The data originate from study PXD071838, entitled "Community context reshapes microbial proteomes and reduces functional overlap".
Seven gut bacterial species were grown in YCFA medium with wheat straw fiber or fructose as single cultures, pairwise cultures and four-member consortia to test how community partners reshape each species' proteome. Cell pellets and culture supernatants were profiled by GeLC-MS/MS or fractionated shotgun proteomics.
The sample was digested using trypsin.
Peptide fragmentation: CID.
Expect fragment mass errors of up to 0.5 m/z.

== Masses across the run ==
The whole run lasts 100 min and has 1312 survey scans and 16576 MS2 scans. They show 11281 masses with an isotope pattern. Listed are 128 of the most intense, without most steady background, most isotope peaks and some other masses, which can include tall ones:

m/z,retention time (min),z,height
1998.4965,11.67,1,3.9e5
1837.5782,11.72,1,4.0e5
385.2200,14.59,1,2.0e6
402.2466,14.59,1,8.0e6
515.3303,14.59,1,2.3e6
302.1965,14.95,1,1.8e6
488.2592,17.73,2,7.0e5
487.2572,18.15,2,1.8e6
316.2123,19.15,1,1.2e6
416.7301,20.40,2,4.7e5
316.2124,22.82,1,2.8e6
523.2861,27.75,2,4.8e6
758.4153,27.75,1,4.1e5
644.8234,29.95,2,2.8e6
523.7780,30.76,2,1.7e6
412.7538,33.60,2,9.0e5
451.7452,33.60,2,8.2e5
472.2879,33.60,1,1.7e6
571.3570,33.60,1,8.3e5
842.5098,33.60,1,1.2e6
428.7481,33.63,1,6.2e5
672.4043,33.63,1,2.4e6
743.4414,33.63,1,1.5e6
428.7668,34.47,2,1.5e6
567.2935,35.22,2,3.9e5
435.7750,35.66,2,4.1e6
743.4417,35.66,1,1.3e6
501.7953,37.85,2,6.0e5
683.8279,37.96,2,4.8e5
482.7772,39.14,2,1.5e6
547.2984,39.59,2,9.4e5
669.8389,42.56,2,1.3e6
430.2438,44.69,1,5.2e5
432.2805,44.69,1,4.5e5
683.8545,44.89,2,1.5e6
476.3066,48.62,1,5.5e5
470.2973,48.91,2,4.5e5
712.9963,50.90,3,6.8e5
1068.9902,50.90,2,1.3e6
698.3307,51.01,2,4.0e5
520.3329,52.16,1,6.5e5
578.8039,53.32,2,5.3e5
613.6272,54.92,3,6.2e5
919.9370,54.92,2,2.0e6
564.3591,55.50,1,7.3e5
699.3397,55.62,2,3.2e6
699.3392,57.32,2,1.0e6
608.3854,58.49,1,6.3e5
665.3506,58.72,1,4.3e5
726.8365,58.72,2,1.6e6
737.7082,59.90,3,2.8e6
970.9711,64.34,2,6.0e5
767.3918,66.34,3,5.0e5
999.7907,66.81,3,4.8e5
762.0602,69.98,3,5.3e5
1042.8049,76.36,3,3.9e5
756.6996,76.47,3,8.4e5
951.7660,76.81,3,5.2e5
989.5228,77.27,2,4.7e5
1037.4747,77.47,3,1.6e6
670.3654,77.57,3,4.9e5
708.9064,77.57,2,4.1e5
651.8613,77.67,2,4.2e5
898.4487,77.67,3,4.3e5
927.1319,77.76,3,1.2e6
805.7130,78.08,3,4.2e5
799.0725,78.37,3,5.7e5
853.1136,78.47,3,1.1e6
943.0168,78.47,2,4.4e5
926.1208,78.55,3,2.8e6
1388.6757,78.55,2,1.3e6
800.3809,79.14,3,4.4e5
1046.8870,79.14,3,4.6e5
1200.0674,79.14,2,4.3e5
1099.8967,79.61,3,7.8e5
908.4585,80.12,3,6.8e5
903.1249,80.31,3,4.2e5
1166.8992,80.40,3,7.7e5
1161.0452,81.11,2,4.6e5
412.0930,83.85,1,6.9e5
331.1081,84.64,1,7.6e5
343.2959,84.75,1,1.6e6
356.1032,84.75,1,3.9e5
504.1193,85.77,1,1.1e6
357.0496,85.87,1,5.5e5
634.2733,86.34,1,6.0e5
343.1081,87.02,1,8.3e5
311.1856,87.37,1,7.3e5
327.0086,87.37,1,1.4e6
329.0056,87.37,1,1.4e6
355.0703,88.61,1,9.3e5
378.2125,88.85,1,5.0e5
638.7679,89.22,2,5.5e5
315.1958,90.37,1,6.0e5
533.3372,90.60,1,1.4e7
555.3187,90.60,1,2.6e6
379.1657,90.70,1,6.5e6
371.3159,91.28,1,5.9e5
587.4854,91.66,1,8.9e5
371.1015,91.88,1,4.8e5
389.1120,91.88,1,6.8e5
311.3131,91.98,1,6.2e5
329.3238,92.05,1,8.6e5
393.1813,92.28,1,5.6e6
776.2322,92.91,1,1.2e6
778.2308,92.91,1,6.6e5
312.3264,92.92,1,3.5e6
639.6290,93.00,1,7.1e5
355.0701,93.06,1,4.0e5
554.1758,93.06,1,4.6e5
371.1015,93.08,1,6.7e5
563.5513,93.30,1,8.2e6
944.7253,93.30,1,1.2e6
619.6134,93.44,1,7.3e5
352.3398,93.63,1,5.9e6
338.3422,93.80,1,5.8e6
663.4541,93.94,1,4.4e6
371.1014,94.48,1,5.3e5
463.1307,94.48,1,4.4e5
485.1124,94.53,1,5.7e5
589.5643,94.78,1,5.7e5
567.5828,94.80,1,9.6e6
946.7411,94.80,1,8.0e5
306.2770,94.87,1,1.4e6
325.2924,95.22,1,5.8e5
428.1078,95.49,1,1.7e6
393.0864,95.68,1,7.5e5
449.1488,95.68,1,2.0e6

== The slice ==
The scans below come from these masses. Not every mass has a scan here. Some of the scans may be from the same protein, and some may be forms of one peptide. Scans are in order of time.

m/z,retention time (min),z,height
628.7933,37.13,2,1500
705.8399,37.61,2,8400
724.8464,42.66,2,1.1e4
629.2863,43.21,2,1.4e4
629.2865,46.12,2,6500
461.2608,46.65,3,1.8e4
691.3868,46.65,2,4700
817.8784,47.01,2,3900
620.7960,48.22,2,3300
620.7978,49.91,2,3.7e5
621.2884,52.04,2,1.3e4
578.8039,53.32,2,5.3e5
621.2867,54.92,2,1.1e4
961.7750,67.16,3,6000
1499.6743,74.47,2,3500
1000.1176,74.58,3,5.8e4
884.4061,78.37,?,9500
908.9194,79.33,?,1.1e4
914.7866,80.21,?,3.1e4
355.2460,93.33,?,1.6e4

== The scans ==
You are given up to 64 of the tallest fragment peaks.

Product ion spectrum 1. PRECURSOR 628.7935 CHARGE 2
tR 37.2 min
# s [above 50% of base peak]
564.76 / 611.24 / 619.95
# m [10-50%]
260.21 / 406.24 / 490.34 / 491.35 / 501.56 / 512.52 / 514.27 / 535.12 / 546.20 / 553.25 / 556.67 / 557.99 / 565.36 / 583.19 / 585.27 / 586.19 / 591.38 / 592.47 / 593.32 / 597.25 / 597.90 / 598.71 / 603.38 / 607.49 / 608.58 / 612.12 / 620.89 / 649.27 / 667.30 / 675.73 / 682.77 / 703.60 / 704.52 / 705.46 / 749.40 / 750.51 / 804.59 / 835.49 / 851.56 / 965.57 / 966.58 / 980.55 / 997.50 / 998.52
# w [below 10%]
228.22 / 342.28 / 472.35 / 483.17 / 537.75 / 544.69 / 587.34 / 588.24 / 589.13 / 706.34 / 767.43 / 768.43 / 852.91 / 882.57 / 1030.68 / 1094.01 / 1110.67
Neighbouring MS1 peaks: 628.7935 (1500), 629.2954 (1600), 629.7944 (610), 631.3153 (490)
Match: AGYNM[Oxidation]LTDDIK (99%)
Protein: LPXTG-motif cell wall anchor domain-containing protein/fimbrial isopeptide formation D2 domain-containing protein (SAMN02745229_01516, A0A1M5YIL5, Butyrivibrio fibrisolvens)
Ions assigned:
* 619.95 = prec-H2O++
* 564.76 = y9++
* 591.38 = y5
* 997.50 = b9
* 704.52 = y6
* 490.34 = y4
* 851.56 = y7
* 260.21 = y2
* 749.40 = b7-H2O
* 965.57 = y8
* 592.47 = y5 isotope
* 966.58 = y8 isotope
* 553.25 = b5
* 998.52 = b9 isotope
* 491.35 = y4 isotope
* 406.24 = b4
* 980.55 = b9-NH3
* 1110.67 = b10 or y9-H2O
* 882.57 = b8
* 472.35 = y4-H2O
* 767.43 = b7

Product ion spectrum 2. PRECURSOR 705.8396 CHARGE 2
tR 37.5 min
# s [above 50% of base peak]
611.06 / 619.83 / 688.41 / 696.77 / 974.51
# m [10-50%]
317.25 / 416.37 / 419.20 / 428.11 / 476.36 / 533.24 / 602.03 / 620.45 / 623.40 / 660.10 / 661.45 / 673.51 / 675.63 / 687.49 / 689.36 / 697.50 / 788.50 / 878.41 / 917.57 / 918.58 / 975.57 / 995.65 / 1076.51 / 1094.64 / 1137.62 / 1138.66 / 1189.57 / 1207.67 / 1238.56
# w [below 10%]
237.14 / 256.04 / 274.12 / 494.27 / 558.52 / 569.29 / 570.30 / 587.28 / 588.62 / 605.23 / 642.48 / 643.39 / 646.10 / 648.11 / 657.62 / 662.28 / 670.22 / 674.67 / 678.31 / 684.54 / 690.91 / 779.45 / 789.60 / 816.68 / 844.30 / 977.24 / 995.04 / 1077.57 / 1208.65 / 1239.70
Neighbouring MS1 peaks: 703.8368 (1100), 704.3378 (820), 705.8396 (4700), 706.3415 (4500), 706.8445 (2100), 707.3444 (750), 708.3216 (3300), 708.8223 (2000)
Match: TATYGEDDAAVIGK (99%)
Protein: LPXTG-motif cell wall anchor domain-containing protein/fimbrial isopeptide formation D2 domain-containing protein (SAMN02745229_01516, A0A1M5YIL5, Butyrivibrio fibrisolvens)
Ions assigned:
* 974.51 = y10
* 696.77 = prec-H2O++
* 619.83 = y12++
* 611.06 = y12-H2O++
* 1137.62 = y11
* 788.50 = y8
* 975.57 = y10 isotope
* 317.25 = y3
* 1189.57 = b12-H2O
* 1076.51 = b11-H2O
* 1238.56 = y12
* 419.20 = b4-H2O
* 416.37 = y4
* 1207.67 = b12
* 917.57 = y9
* 1138.66 = y11 isotope
* 623.40 = b6
* 673.51 = y7
* 1094.64 = b11
* 476.36 = b5-H2O
* 605.23 = b6-H2O
* 1208.65 = b12 isotope
* 789.60 = y8 isotope
* 494.27 = b5
* 558.52 = y6
* 1239.70 = y12 isotope
* 569.29 = y11++
* 1077.57 = b11-H2O isotope
* 274.12 = b3

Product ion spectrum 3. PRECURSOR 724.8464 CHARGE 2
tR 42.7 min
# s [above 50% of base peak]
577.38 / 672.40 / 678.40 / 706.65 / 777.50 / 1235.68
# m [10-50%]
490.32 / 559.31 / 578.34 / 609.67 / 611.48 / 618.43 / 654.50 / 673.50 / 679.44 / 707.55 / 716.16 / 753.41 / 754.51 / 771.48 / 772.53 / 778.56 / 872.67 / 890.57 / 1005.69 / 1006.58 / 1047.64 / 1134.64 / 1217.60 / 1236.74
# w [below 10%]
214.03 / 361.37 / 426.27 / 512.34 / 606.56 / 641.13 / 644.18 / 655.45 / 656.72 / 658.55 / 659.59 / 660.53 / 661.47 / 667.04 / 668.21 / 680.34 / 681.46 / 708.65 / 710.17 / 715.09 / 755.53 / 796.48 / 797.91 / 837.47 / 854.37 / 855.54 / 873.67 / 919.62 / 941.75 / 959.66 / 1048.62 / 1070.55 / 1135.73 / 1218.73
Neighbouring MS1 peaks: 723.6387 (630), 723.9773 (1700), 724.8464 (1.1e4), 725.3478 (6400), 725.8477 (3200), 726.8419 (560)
Match: NVTEDIVTSEEGR (99%)
Protein: LPXTG-motif cell wall anchor domain-containing protein/fimbrial isopeptide formation D2 domain-containing protein (SAMN02745229_01516, A0A1M5YIL5, Butyrivibrio fibrisolvens)
Ions assigned:
* 678.40 = y6
* 777.50 = y7
* 1235.68 = y11
* 672.40 = b6
* 577.38 = y5
* 716.16 = prec-H2O++
* 1236.74 = y11 isotope
* 771.48 = b7
* 1005.69 = y9
* 872.67 = b8
* 679.44 = y6 isotope
* 1134.64 = y10
* 654.50 = b6-H2O
* 778.56 = y7 isotope
* 618.43 = y11++
* 490.32 = y4
* 890.57 = y8
* 559.31 = b5
* 1217.60 = b11
* 1006.58 = y9 isotope
* 578.34 = y5 isotope
* 754.51 = b7-NH3
* 772.53 = b7 isotope
* 673.50 = b6 isotope
* 753.41 = b7-H2O
* 873.67 = b8 isotope
* 426.27 = b4-H2O
* 855.54 = b8-NH3
* 1135.73 = y10 isotope
* 361.37 = y3
* 959.66 = b9
* 1070.55 = b10-H2O
* 660.53 = y6-H2O
* 755.53 = b7-NH3 isotope

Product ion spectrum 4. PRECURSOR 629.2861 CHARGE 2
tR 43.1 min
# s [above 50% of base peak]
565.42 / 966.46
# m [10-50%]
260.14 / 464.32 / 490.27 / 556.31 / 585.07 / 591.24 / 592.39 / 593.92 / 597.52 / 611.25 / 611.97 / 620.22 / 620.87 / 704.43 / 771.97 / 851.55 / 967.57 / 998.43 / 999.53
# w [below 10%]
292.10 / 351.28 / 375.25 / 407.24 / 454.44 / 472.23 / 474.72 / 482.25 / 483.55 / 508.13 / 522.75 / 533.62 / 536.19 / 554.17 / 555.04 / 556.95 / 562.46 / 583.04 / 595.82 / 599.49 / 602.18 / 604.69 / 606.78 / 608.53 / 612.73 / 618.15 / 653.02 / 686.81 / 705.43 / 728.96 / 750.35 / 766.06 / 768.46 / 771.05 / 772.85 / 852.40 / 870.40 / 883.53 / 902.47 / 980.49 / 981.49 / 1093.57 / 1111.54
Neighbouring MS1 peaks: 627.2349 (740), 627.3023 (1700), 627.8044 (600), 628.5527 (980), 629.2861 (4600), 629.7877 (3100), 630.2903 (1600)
Against scan 1, this peptide measures about 0.99 Da heavier. The peaks in common include that scan's y2, y4, y5, y6 and y7.
Match: AGYN[Deamidated]M[Oxidation]LTDDIK (99%)
Protein: LPXTG-motif cell wall anchor domain-containing protein/fimbrial isopeptide formation D2 domain-containing protein (SAMN02745229_01516, A0A1M5YIL5, Butyrivibrio fibrisolvens)
Ions assigned:
* 565.42 = y9++
* 966.46 = y8
* 620.22 = prec-H2O++
* 998.43 = b9
* 704.43 = y6
* 967.57 = y8 isotope
* 591.24 = y5
* 260.14 = y2
* 593.92 = y10++
* 490.27 = y4
* 851.55 = y7
* 999.53 = b9 isotope
* 592.39 = y5 isotope
* 705.43 = y6 isotope
* 1111.54 = b10 or y9-H2O
* 554.17 = b5
* 1093.57 = b10-H2O
* 292.10 = b3
* 375.25 = y3
* 407.24 = b4
* 852.40 = y7 isotope
* 768.46 = b7
* 750.35 = b7-H2O
* 472.23 = y4-H2O
* 536.19 = b5-H2O

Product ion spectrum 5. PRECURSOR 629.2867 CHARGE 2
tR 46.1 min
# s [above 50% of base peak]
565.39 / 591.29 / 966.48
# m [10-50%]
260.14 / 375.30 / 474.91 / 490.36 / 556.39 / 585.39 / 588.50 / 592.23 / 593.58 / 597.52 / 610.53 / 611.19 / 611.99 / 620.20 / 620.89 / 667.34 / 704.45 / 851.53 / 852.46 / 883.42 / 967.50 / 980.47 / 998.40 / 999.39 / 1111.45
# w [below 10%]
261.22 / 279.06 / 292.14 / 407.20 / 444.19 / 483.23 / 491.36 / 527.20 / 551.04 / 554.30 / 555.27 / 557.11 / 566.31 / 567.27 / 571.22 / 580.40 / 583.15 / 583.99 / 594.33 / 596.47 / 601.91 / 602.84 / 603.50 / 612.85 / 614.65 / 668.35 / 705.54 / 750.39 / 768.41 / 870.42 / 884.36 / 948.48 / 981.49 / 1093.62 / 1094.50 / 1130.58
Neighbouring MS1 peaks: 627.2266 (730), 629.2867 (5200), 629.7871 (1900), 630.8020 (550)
Same precursor as scan 4, but 3 min later. Shared peaks include scan 4's y2, y3, y4, y5, y6, y7, y8 and y9++.
Match: AGYN[Deamidated]M[Oxidation]LTDDIK (99%)
Protein: LPXTG-motif cell wall anchor domain-containing protein/fimbrial isopeptide formation D2 domain-containing protein (SAMN02745229_01516, A0A1M5YIL5, Butyrivibrio fibrisolvens)
Ions assigned:
* 565.39 = y9++
* 966.48 = y8
* 591.29 = y5
* 704.45 = y6
* 620.20 = prec-H2O++
* 851.53 = y7
* 998.40 = b9
* 1111.45 = b10
* 490.36 = y4
* 260.14 = y2
* 967.50 = y8 isotope
* 883.42 = b8
* 999.39 = b9 isotope
* 375.30 = y3
* 980.47 = b9-H2O
* 852.46 = y7 isotope
* 474.91 = y8-H2O++
* 667.34 = b6
* 592.23 = y5 isotope
* 768.41 = b7
* 705.54 = y6 isotope
* 884.36 = b8 isotope
* 554.30 = b5
* 292.14 = b3
* 407.20 = b4
* 750.39 = b7-H2O
* 491.36 = y4 isotope
* 668.35 = b6 isotope
* 948.48 = y8-H2O

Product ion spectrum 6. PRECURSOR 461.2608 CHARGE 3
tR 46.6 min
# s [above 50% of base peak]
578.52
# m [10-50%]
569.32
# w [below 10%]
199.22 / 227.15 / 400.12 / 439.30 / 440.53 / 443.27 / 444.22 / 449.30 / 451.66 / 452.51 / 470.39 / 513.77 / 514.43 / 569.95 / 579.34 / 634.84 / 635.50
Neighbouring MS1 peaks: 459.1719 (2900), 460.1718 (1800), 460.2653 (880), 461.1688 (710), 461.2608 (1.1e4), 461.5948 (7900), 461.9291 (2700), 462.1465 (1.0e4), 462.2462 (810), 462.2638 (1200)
Match: LIEEVTNLSVHK (99%)
Protein: Methylglyoxal synthase (mgsA, A0A1M5WP27, Butyrivibrio fibrisolvens)
Ions assigned:
* 578.52 = y10++
* 569.32 = y10-H2O++
* 199.22 = a2
* 634.84 = y11++
* 227.15 = b2
* 513.77 = y9++
* 449.30 = y8++

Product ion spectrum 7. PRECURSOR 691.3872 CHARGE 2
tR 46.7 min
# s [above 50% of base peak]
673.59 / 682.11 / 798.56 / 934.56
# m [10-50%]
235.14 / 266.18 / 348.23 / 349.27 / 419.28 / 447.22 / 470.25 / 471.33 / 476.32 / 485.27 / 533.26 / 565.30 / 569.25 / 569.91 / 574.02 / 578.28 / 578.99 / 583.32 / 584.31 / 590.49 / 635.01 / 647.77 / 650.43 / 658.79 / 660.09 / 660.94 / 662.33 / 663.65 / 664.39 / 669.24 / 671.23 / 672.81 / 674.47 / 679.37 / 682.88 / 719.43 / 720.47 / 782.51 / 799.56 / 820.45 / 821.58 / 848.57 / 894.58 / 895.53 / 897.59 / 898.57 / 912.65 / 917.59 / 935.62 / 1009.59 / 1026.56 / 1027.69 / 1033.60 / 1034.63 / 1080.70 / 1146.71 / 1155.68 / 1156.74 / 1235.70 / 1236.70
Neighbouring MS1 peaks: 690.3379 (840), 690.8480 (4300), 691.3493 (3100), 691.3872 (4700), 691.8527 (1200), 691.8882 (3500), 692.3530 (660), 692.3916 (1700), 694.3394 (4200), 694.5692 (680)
Match: LIEEVTNLSVHK (99%)
Protein: Methylglyoxal synthase (mgsA, A0A1M5WP27, Butyrivibrio fibrisolvens)
Ions assigned:
* 682.11 = prec-H2O++
* 798.56 = y7
* 578.28 = y10++
* 1155.68 = y10
* 1026.56 = y9
* 470.25 = y4
* 1156.74 = y10 isotope
* 897.59 = y8
* 912.65 = b8
* 584.31 = b5
* 583.32 = y5
* 635.01 = y11++
* 782.51 = b7-NH3
* 895.53 = b8-NH3
* 1080.70 = b10-H2O
* 1027.69 = y9 isotope
* 485.27 = b4
* 1235.70 = b11
* 266.18 = y2-H2O
* 679.37 = y6-H2O
* 1009.59 = y9-NH3
* 898.57 = y8 isotope
* 894.58 = b8-H2O

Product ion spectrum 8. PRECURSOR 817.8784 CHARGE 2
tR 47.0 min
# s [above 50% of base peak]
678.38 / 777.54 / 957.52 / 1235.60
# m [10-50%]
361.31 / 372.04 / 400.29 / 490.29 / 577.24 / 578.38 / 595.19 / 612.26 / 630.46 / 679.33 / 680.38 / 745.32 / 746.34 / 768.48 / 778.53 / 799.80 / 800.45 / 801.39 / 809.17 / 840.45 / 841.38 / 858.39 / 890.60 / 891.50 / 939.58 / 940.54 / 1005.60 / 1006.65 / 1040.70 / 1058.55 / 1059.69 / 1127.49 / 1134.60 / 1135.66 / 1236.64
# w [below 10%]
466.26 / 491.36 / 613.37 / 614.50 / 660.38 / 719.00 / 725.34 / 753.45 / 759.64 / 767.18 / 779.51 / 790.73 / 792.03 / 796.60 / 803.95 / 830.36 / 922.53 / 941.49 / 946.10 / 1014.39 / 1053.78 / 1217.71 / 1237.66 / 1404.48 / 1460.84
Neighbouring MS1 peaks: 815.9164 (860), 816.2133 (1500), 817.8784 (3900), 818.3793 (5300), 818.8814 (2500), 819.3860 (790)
Relative to scan 3, this peptide measures about 186.06 Da heavier. Shared peaks include scan 3's y4, y5, y6, y7, y8, y9, y10 and y11. Shifted by that mass: that scan's b5 to 745.32 (b7 here), b6 to 858.39 (b8 here), b7 to 957.52 (b9 here), b8 to 1058.55 (b10 here).
Match: ADNVTEDIVTSEEGR (99%)
Protein: LPXTG-motif cell wall anchor domain-containing protein/fimbrial isopeptide formation D2 domain-containing protein (SAMN02745229_01516, A0A1M5YIL5, Butyrivibrio fibrisolvens)
Ions assigned:
* 678.38 = y6
* 777.54 = y7
* 1235.60 = y11
* 957.52 = b9
* 577.24 = y5
* 1005.60 = y9
* 679.33 = y6 isotope
* 1236.64 = y11 isotope
* 858.39 = b8
* 890.60 = y8
* 778.53 = y7 isotope
* 809.17 = prec-H2O++
* 1127.49 = b11-H2O
* 841.38 = b8-NH3
* 1058.55 = b10
* 1134.60 = y10
* 891.50 = y8 isotope
* 940.54 = b9-NH3
* 490.29 = y4
* 578.38 = y5 isotope
* 1006.65 = y9 isotope
* 630.46 = b6
* 939.58 = b9-H2O
* 400.29 = b4
* 361.31 = y3
* 840.45 = b8-H2O
* 745.32 = b7
* 1059.69 = b10 isotope
* 612.26 = b6-H2O
* 941.49 = b9-NH3 isotope
* 1460.84 = b14
* 660.38 = y6-H2O
* 830.36 = a8

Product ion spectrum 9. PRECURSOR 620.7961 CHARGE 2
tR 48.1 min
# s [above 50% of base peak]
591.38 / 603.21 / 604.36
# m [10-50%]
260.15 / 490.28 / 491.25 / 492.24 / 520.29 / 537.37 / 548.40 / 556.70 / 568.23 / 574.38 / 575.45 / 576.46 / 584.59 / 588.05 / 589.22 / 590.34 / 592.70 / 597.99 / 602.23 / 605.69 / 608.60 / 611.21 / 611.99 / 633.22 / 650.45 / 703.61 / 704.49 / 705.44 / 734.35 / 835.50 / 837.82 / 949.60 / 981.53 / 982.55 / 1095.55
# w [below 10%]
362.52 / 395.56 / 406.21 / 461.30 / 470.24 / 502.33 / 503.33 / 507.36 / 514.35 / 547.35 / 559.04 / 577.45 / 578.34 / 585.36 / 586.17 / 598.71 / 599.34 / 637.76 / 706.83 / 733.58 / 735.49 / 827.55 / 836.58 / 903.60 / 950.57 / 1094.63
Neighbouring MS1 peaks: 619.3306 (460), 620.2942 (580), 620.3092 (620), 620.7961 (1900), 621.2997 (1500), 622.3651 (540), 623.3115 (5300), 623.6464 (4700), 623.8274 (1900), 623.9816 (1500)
Relative to scan 1, this peptide measures about 15.99 Da lighter. Recurring here: scan 1's b4, y2, y4, y5 and y6. Moved by the same mass, divided by the ion's charge: that scan's b5 to 537.37, b9 to 981.53, y7 to 835.50, y8 to 949.60, y9++ to 556.70.
Match: AGYNMLTDDIK (99%)
Protein: LPXTG-motif cell wall anchor domain-containing protein/fimbrial isopeptide formation D2 domain-containing protein (SAMN02745229_01516, A0A1M5YIL5, Butyrivibrio fibrisolvens)
Ions assigned:
* 591.38 = y5
* 611.99 = prec-H2O++
* 704.49 = y6
* 556.70 = y9++
* 949.60 = y8
* 490.28 = y4
* 835.50 = y7
* 705.44 = y6 isotope
* 537.37 = b5
* 650.45 = b6
* 734.35 = b7-NH3
* 260.15 = y2
* 981.53 = b9
* 520.29 = b5-NH3
* 574.38 = y5-NH3
* 1095.55 = y9-NH3
* 406.21 = b4
* 1094.63 = b10 or y9-H2O
* 836.58 = y7 isotope
* 950.57 = y8 isotope
* 735.49 = b7-NH3 isotope

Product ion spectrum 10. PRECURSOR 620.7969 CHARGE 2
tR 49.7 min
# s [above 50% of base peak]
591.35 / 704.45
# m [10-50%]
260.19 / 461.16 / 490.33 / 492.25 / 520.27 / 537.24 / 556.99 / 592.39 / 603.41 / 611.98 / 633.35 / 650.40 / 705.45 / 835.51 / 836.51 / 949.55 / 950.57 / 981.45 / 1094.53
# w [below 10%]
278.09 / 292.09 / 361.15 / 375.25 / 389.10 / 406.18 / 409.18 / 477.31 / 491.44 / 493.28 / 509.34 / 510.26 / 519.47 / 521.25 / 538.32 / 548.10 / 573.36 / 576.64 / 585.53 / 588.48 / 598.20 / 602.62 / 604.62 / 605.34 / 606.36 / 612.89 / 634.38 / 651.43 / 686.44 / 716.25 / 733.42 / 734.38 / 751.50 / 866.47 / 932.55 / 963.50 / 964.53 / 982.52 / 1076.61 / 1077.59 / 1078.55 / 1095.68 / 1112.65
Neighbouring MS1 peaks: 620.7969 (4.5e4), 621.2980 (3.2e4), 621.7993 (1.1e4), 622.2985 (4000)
Same precursor as scan 9, but 2 min later. The peaks in common include scan 9's b9, y2, y4, y5, y6, y7, y8 and y9++.
Match: AGYNMLTDDIK (99%)
Protein: LPXTG-motif cell wall anchor domain-containing protein/fimbrial isopeptide formation D2 domain-containing protein (SAMN02745229_01516, A0A1M5YIL5, Butyrivibrio fibrisolvens)
Ions assigned:
* 704.45 = y6
* 591.35 = y5
* 949.55 = y8
* 835.51 = y7
* 556.99 = y9++
* 611.98 = prec-H2O++
* 537.24 = b5
* 981.45 = b9
* 490.33 = y4
* 705.45 = y6 isotope
* 520.27 = b5-NH3
* 633.35 = b6-NH3
* 950.57 = y8 isotope
* 650.40 = b6
* 592.39 = y5 isotope
* 260.19 = y2
* 836.51 = y7 isotope
* 1094.53 = b10
* 734.38 = b7-NH3
* 406.18 = b4
* 982.52 = b9 isotope
* 375.25 = y3
* 389.10 = b4-NH3
* 1077.59 = b10-NH3
* 292.09 = b3
* 686.44 = y6-H2O
* 491.44 = y4 isotope
* 866.47 = b8
* 733.42 = b7-H2O
* 751.50 = b7
* 538.32 = b5 isotope
* 963.50 = b9-H2O
* 573.36 = y5-H2O
* 1076.61 = b10-H2O
* 634.38 = b6-NH3 isotope
* 1112.65 = y9
* 521.25 = b5-NH3 isotope
* 1095.68 = b10 isotope
* 932.55 = y8-NH3
* 651.43 = b6 isotope
* 1078.55 = b10-NH3 isotope

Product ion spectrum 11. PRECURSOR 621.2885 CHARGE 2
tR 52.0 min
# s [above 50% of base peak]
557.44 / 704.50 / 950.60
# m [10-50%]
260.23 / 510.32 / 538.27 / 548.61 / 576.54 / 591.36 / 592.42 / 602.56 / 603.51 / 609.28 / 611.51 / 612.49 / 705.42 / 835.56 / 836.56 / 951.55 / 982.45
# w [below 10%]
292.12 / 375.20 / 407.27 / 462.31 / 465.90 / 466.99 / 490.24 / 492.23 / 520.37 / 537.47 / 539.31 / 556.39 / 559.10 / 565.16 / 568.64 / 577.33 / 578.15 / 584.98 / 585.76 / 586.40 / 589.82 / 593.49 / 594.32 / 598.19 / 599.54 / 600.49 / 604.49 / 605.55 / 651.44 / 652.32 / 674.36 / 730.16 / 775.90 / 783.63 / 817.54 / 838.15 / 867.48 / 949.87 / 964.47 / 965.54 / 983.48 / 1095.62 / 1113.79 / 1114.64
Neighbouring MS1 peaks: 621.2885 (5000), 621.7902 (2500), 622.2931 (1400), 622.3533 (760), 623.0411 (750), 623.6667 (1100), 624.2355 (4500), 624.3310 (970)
Against scan 10, this peptide measures about 0.98 Da heavier. Recurring here: scan 10's b3, y2, y3, y4, y5, y6, y7 and y9++.
Match: AGYN[Deamidated]MLTDDIK (99%)
Protein: LPXTG-motif cell wall anchor domain-containing protein/fimbrial isopeptide formation D2 domain-containing protein (SAMN02745229_01516, A0A1M5YIL5, Butyrivibrio fibrisolvens)
Ions assigned:
* 557.44 = y9++
* 704.50 = y6
* 950.60 = y8
* 612.49 = prec-H2O++
* 591.36 = y5
* 835.56 = y7
* 951.55 = y8 isotope
* 538.27 = b5
* 705.42 = y6 isotope
* 982.45 = b9
* 592.42 = y5 isotope
* 260.23 = y2
* 836.56 = y7 isotope
* 510.32 = a5
* 651.44 = b6
* 490.24 = y4
* 407.27 = b4
* 585.76 = y10++
* 817.54 = y7-H2O
* 983.48 = b9 isotope
* 375.20 = y3
* 652.32 = b6 isotope
* 292.12 = b3
* 867.48 = b8
* 964.47 = b9-H2O
* 539.31 = b5 isotope

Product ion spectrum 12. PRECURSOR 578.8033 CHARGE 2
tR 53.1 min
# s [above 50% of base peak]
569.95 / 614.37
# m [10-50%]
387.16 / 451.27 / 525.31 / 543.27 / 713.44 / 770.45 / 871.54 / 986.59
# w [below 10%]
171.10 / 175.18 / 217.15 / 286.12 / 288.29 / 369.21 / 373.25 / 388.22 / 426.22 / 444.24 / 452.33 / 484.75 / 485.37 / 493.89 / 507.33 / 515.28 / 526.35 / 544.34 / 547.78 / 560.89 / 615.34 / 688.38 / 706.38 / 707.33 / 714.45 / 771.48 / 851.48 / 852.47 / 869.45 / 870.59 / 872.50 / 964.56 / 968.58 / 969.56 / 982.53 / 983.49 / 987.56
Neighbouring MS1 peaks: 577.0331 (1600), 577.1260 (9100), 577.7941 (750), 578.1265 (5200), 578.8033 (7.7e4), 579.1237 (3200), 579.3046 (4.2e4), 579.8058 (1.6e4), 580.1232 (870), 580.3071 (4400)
Match: GLDTGVYYLR (99%)
Protein: LPXTG-motif cell wall anchor domain-containing protein/fimbrial isopeptide formation D2 domain-containing protein (SAMN02745229_01516, A0A1M5YIL5, Butyrivibrio fibrisolvens)
Ions assigned:
* 569.95 = prec-H2O++
* 614.37 = y4
* 770.45 = y6
* 543.27 = b6
* 986.59 = y8
* 871.54 = y7
* 451.27 = y3
* 713.44 = y5
* 387.16 = b4
* 525.31 = b6-H2O
* 615.34 = y4 isotope
* 706.38 = b7
* 444.24 = b5
* 493.89 = y8++
* 288.29 = y2
* 771.48 = y6 isotope
* 987.56 = y8 isotope
* 982.53 = b9
* 484.75 = y8-H2O++
* 869.45 = b8
* 286.12 = b3
* 688.38 = b7-H2O
* 544.34 = b6 isotope
* 714.45 = y5 isotope
* 872.50 = y7 isotope
* 452.33 = y3 isotope
* 426.22 = b5-H2O
* 707.33 = b7 isotope
* 526.35 = b6-H2O isotope
* 964.56 = b9-H2O
* 851.48 = b8-H2O
* 369.21 = b4-H2O
* 983.49 = b9 isotope
* 870.59 = b8 isotope
* 388.22 = b4 isotope
* 852.47 = b8-H2O isotope
* 175.18 = y1

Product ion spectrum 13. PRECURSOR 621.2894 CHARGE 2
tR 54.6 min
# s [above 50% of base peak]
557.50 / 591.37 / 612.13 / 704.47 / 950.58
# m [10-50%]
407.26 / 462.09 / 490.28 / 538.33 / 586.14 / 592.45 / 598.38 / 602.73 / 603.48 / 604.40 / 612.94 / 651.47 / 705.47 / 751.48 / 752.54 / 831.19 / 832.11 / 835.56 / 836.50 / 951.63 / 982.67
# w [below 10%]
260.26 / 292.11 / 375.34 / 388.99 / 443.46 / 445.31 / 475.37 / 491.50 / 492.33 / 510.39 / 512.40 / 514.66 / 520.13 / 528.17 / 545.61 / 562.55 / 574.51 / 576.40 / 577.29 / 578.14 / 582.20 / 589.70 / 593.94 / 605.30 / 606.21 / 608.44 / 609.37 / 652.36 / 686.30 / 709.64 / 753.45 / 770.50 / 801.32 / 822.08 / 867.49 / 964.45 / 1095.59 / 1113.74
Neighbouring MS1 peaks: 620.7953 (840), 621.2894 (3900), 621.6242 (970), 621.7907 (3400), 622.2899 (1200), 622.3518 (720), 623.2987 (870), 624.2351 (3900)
The same precursor as scan 11, but 3 min later. The peaks in common include scan 11's y3, y4, y5, y6, y7, y8, y9++ and y10++.
Match: AGYN[Deamidated]MLTDDIK (99%)
Protein: LPXTG-motif cell wall anchor domain-containing protein/fimbrial isopeptide formation D2 domain-containing protein (SAMN02745229_01516, A0A1M5YIL5, Butyrivibrio fibrisolvens)
Ions assigned:
* 612.13 = prec-H2O++
* 704.47 = y6
* 591.37 = y5
* 557.50 = y9++
* 950.58 = y8
* 835.56 = y7
* 490.28 = y4
* 538.33 = b5
* 705.47 = y6 isotope
* 651.47 = b6
* 407.26 = b4
* 592.45 = y5 isotope
* 836.50 = y7 isotope
* 951.63 = y8 isotope
* 752.54 = b7
* 586.14 = y10++
* 867.49 = b8
* 375.34 = y3
* 1095.59 = b10
* 260.26 = y2
* 1113.74 = y9
* 292.11 = b3
* 652.36 = b6 isotope
* 753.45 = b7 isotope
* 510.39 = a5
* 964.45 = b9-H2O

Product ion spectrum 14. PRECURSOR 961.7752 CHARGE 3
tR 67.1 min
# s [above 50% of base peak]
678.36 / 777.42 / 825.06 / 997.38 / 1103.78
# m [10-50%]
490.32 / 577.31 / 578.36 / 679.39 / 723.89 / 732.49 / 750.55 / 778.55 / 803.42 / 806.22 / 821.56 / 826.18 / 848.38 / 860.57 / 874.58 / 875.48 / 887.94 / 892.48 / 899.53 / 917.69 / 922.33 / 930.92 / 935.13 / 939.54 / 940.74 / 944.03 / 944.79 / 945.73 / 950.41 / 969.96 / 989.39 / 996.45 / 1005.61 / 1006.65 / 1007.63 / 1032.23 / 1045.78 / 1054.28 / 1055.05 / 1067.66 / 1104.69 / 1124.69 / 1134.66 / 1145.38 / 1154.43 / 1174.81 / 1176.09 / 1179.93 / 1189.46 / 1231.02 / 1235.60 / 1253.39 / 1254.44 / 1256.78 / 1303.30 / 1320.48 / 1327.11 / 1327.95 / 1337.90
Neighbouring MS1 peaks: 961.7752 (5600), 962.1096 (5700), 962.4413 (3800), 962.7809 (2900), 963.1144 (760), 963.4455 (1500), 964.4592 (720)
Compared with scan 8, the neutral mass is about 1248.56 Da heavier. Shared peaks include that scan's y4, y5, y6, y7, y9, y10 and y11.
Match: SEGVYTLAADQNADNVTEDIVTSEEGR (99%)
Protein: LPXTG-motif cell wall anchor domain-containing protein/fimbrial isopeptide formation D2 domain-containing protein (SAMN02745229_01516, A0A1M5YIL5, Butyrivibrio fibrisolvens)
Ions assigned:
* 1103.78 = b21++
* 777.42 = y7
* 678.36 = y6
* 825.06 = b16++
* 997.38 = b19++
* 1054.28 = b20++
* 577.31 = y5
* 1154.43 = b22++
* 1032.23 = y19++
* 1235.60 = y11
* 1005.61 = y9
* 1007.63 = b10
* 892.48 = b9
* 679.39 = y6 isotope
* 1067.66 = y20++
* 778.55 = y7 isotope
* 1006.65 = y9 isotope
* 1134.66 = y10
* 1174.81 = y22++
* 996.45 = y18++
* 803.42 = b8-H2O
* 578.36 = y5 isotope
* 821.56 = b8
* 750.55 = b7
* 490.32 = y4

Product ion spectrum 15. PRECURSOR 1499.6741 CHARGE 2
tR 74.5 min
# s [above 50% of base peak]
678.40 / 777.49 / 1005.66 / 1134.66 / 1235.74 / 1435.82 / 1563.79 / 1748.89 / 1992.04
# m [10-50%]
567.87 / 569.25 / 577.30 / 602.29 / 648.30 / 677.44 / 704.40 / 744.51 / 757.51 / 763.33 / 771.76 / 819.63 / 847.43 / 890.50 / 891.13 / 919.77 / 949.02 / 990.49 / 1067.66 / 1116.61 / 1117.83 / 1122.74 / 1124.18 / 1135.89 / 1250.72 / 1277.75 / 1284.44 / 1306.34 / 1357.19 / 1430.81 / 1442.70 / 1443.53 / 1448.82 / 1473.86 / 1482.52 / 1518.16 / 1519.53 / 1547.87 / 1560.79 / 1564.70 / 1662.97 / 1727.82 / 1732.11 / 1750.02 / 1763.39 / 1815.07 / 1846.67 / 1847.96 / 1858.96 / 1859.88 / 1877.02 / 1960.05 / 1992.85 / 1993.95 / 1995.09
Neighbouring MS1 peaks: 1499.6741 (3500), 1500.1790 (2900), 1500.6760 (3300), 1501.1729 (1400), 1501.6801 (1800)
Relative to scan 14, the neutral mass is about 115.03 Da heavier. The peaks in common include that scan's y5, y6, y7, y9, y10, y11 and y20++. Shifted by that mass: scan 14's b10 to 1122.74 (b11 here).
Match: N[Deamidated]SEGVYTLAADQNADNVTEDIVTSEEGR (85%); alternatively other (15%)
Protein: LPXTG-motif cell wall anchor domain-containing protein/fimbrial isopeptide formation D2 domain-containing protein (SAMN02745229_01516, A0A1M5YIL5, Butyrivibrio fibrisolvens)
Ions assigned:
* 1235.74 = y11
* 678.40 = y6
* 1563.79 = y14
* 1005.66 = y9
* 1992.04 = y18
* 1748.89 = y16
* 1134.66 = y10
* 1435.82 = b14
* 777.49 = y7
* 1448.82 = y13
* 1877.02 = y17
* 577.30 = y5
* 890.50 = y8
* 1067.66 = y20++
* 1564.70 = y14 isotope
* 1992.85 = y18 isotope
* 1124.18 = y21++
* 1858.96 = y17-H2O
* 1847.96 = b18-NH3
* 990.49 = b10-NH3
* 847.43 = b8-H2O
* 1122.74 = b11
* 1116.61 = y10-H2O
* 1750.02 = y16 isotope
* 1250.72 = b12
* 1430.81 = y13-H2O

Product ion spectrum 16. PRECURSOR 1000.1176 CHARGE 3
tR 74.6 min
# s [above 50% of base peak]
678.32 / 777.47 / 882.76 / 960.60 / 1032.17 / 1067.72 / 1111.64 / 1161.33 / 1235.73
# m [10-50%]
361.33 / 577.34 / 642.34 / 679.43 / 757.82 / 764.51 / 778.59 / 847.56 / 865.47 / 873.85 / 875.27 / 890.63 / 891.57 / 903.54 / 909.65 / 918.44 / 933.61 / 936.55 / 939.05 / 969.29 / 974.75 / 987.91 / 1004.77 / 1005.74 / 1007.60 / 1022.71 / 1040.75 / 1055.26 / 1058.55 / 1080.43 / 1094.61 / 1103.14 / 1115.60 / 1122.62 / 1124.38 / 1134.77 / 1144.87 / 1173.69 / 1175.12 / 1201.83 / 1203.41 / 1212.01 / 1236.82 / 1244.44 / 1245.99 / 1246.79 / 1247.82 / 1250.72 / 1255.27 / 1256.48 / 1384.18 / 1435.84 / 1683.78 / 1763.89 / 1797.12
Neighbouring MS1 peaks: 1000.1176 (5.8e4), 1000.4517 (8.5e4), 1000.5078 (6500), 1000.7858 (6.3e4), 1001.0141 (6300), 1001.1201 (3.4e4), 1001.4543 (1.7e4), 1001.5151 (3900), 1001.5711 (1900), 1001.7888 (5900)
Same neutral mass as scan 15, at another charge and at about the same time. Shared peaks include that scan's b14, y5, y6, y7, y8, y11, y20++ and y21++.
Match: N[Deamidated]SEGVYTLAADQNADNVTEDIVTSEEGR (80%); alternatively other (20%)
Protein: LPXTG-motif cell wall anchor domain-containing protein/fimbrial isopeptide formation D2 domain-containing protein (SAMN02745229_01516, A0A1M5YIL5, Butyrivibrio fibrisolvens), if the peptide is right
Ions assigned:
* 1161.33 = b22++
* 777.47 = y7
* 882.76 = b17++
* 1235.73 = y11
* 678.32 = y6
* 1067.72 = y20++
* 1032.17 = y19++
* 1111.64 = b21++
* 1256.48 = y23++
* 936.55 = b9
* 1212.01 = b23++
* 1055.26 = b20++
* 1236.82 = y11 isotope
* 918.44 = b9-H2O
* 1007.60 = b10
* 875.27 = y16++
* 865.47 = b8
* 1094.61 = a11
* 1124.38 = y21++
* 679.43 = y6 isotope
* 1122.62 = b11
* 1763.89 = b17
* 939.05 = y17++
* 361.33 = y3
* 1435.84 = b14
* 577.34 = y5
* 1384.18 = b26++
* 1058.55 = y20-H2O++
* 847.56 = b8-H2O
* 890.63 = y8
* 1255.27 = b24++
* 1250.72 = b12
* 778.59 = y7 isotope

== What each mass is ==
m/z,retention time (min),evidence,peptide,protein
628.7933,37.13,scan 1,AGYNM[Oxidation]LTDDIK,LPXTG-motif cell wall anchor domain-containing protein/fimbrial isopeptide formation D2 domain-containing protein (A0A1M5YIL5)
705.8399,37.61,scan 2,TATYGEDDAAVIGK,LPXTG-motif cell wall anchor domain-containing protein/fimbrial isopeptide formation D2 domain-containing protein (A0A1M5YIL5)
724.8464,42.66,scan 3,NVTEDIVTSEEGR,LPXTG-motif cell wall anchor domain-containing protein/fimbrial isopeptide formation D2 domain-containing protein (A0A1M5YIL5)
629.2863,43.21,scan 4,AGYN[Deamidated]M[Oxidation]LTDDIK,LPXTG-motif cell wall anchor domain-containing protein/fimbrial isopeptide formation D2 domain-containing protein (A0A1M5YIL5)
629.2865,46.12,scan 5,AGYN[Deamidated]M[Oxidation]LTDDIK,LPXTG-motif cell wall anchor domain-containing protein/fimbrial isopeptide formation D2 domain-containing protein (A0A1M5YIL5)
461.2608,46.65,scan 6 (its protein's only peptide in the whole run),LIEEVTNLSVHK,mgsA (rests on one peptide)
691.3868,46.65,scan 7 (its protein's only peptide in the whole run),LIEEVTNLSVHK,mgsA (rests on one peptide)
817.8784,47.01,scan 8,ADNVTEDIVTSEEGR,LPXTG-motif cell wall anchor domain-containing protein/fimbrial isopeptide formation D2 domain-containing protein (A0A1M5YIL5)
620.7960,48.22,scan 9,AGYNMLTDDIK,LPXTG-motif cell wall anchor domain-containing protein/fimbrial isopeptide formation D2 domain-containing protein (A0A1M5YIL5)
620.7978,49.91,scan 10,AGYNMLTDDIK,LPXTG-motif cell wall anchor domain-containing protein/fimbrial isopeptide formation D2 domain-containing protein (A0A1M5YIL5)
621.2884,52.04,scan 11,AGYN[Deamidated]MLTDDIK,LPXTG-motif cell wall anchor domain-containing protein/fimbrial isopeptide formation D2 domain-containing protein (A0A1M5YIL5)
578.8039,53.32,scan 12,GLDTGVYYLR,LPXTG-motif cell wall anchor domain-containing protein/fimbrial isopeptide formation D2 domain-containing protein (A0A1M5YIL5)
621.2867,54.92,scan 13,AGYN[Deamidated]MLTDDIK,LPXTG-motif cell wall anchor domain-containing protein/fimbrial isopeptide formation D2 domain-containing protein (A0A1M5YIL5)
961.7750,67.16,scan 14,SEGVYTLAADQNADNVTEDIVTSEEGR,LPXTG-motif cell wall anchor domain-containing protein/fimbrial isopeptide formation D2 domain-containing protein (A0A1M5YIL5)
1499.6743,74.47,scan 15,N[Deamidated]SEGVYTLAADQNADNVTEDIVTSEEGR,LPXTG-motif cell wall anchor domain-containing protein/fimbrial isopeptide formation D2 domain-containing protein (A0A1M5YIL5)
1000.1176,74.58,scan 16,N[Deamidated]SEGVYTLAADQNADNVTEDIVTSEEGR (uncertain),"LPXTG-motif cell wall anchor domain-containing protein/fimbrial isopeptide formation D2 domain-containing protein (A0A1M5YIL5), if the peptide is right"
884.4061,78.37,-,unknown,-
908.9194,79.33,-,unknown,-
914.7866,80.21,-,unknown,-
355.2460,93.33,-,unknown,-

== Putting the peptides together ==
- Scans 1, 2, 3, 4, 5, 8, 9, 10, 11, 12, 13, 14 and 15: 7 peptides of LPXTG-motif cell wall anchor domain-containing protein/fimbrial isopeptide formation D2 domain-containing protein (SAMN02745229_01516, A0A1M5YIL5, Butyrivibrio fibrisolvens). These scans cover residues 378-405, 410-419, 425-435 and 455-468 of its 520 residues. Scan 16 may belong here too.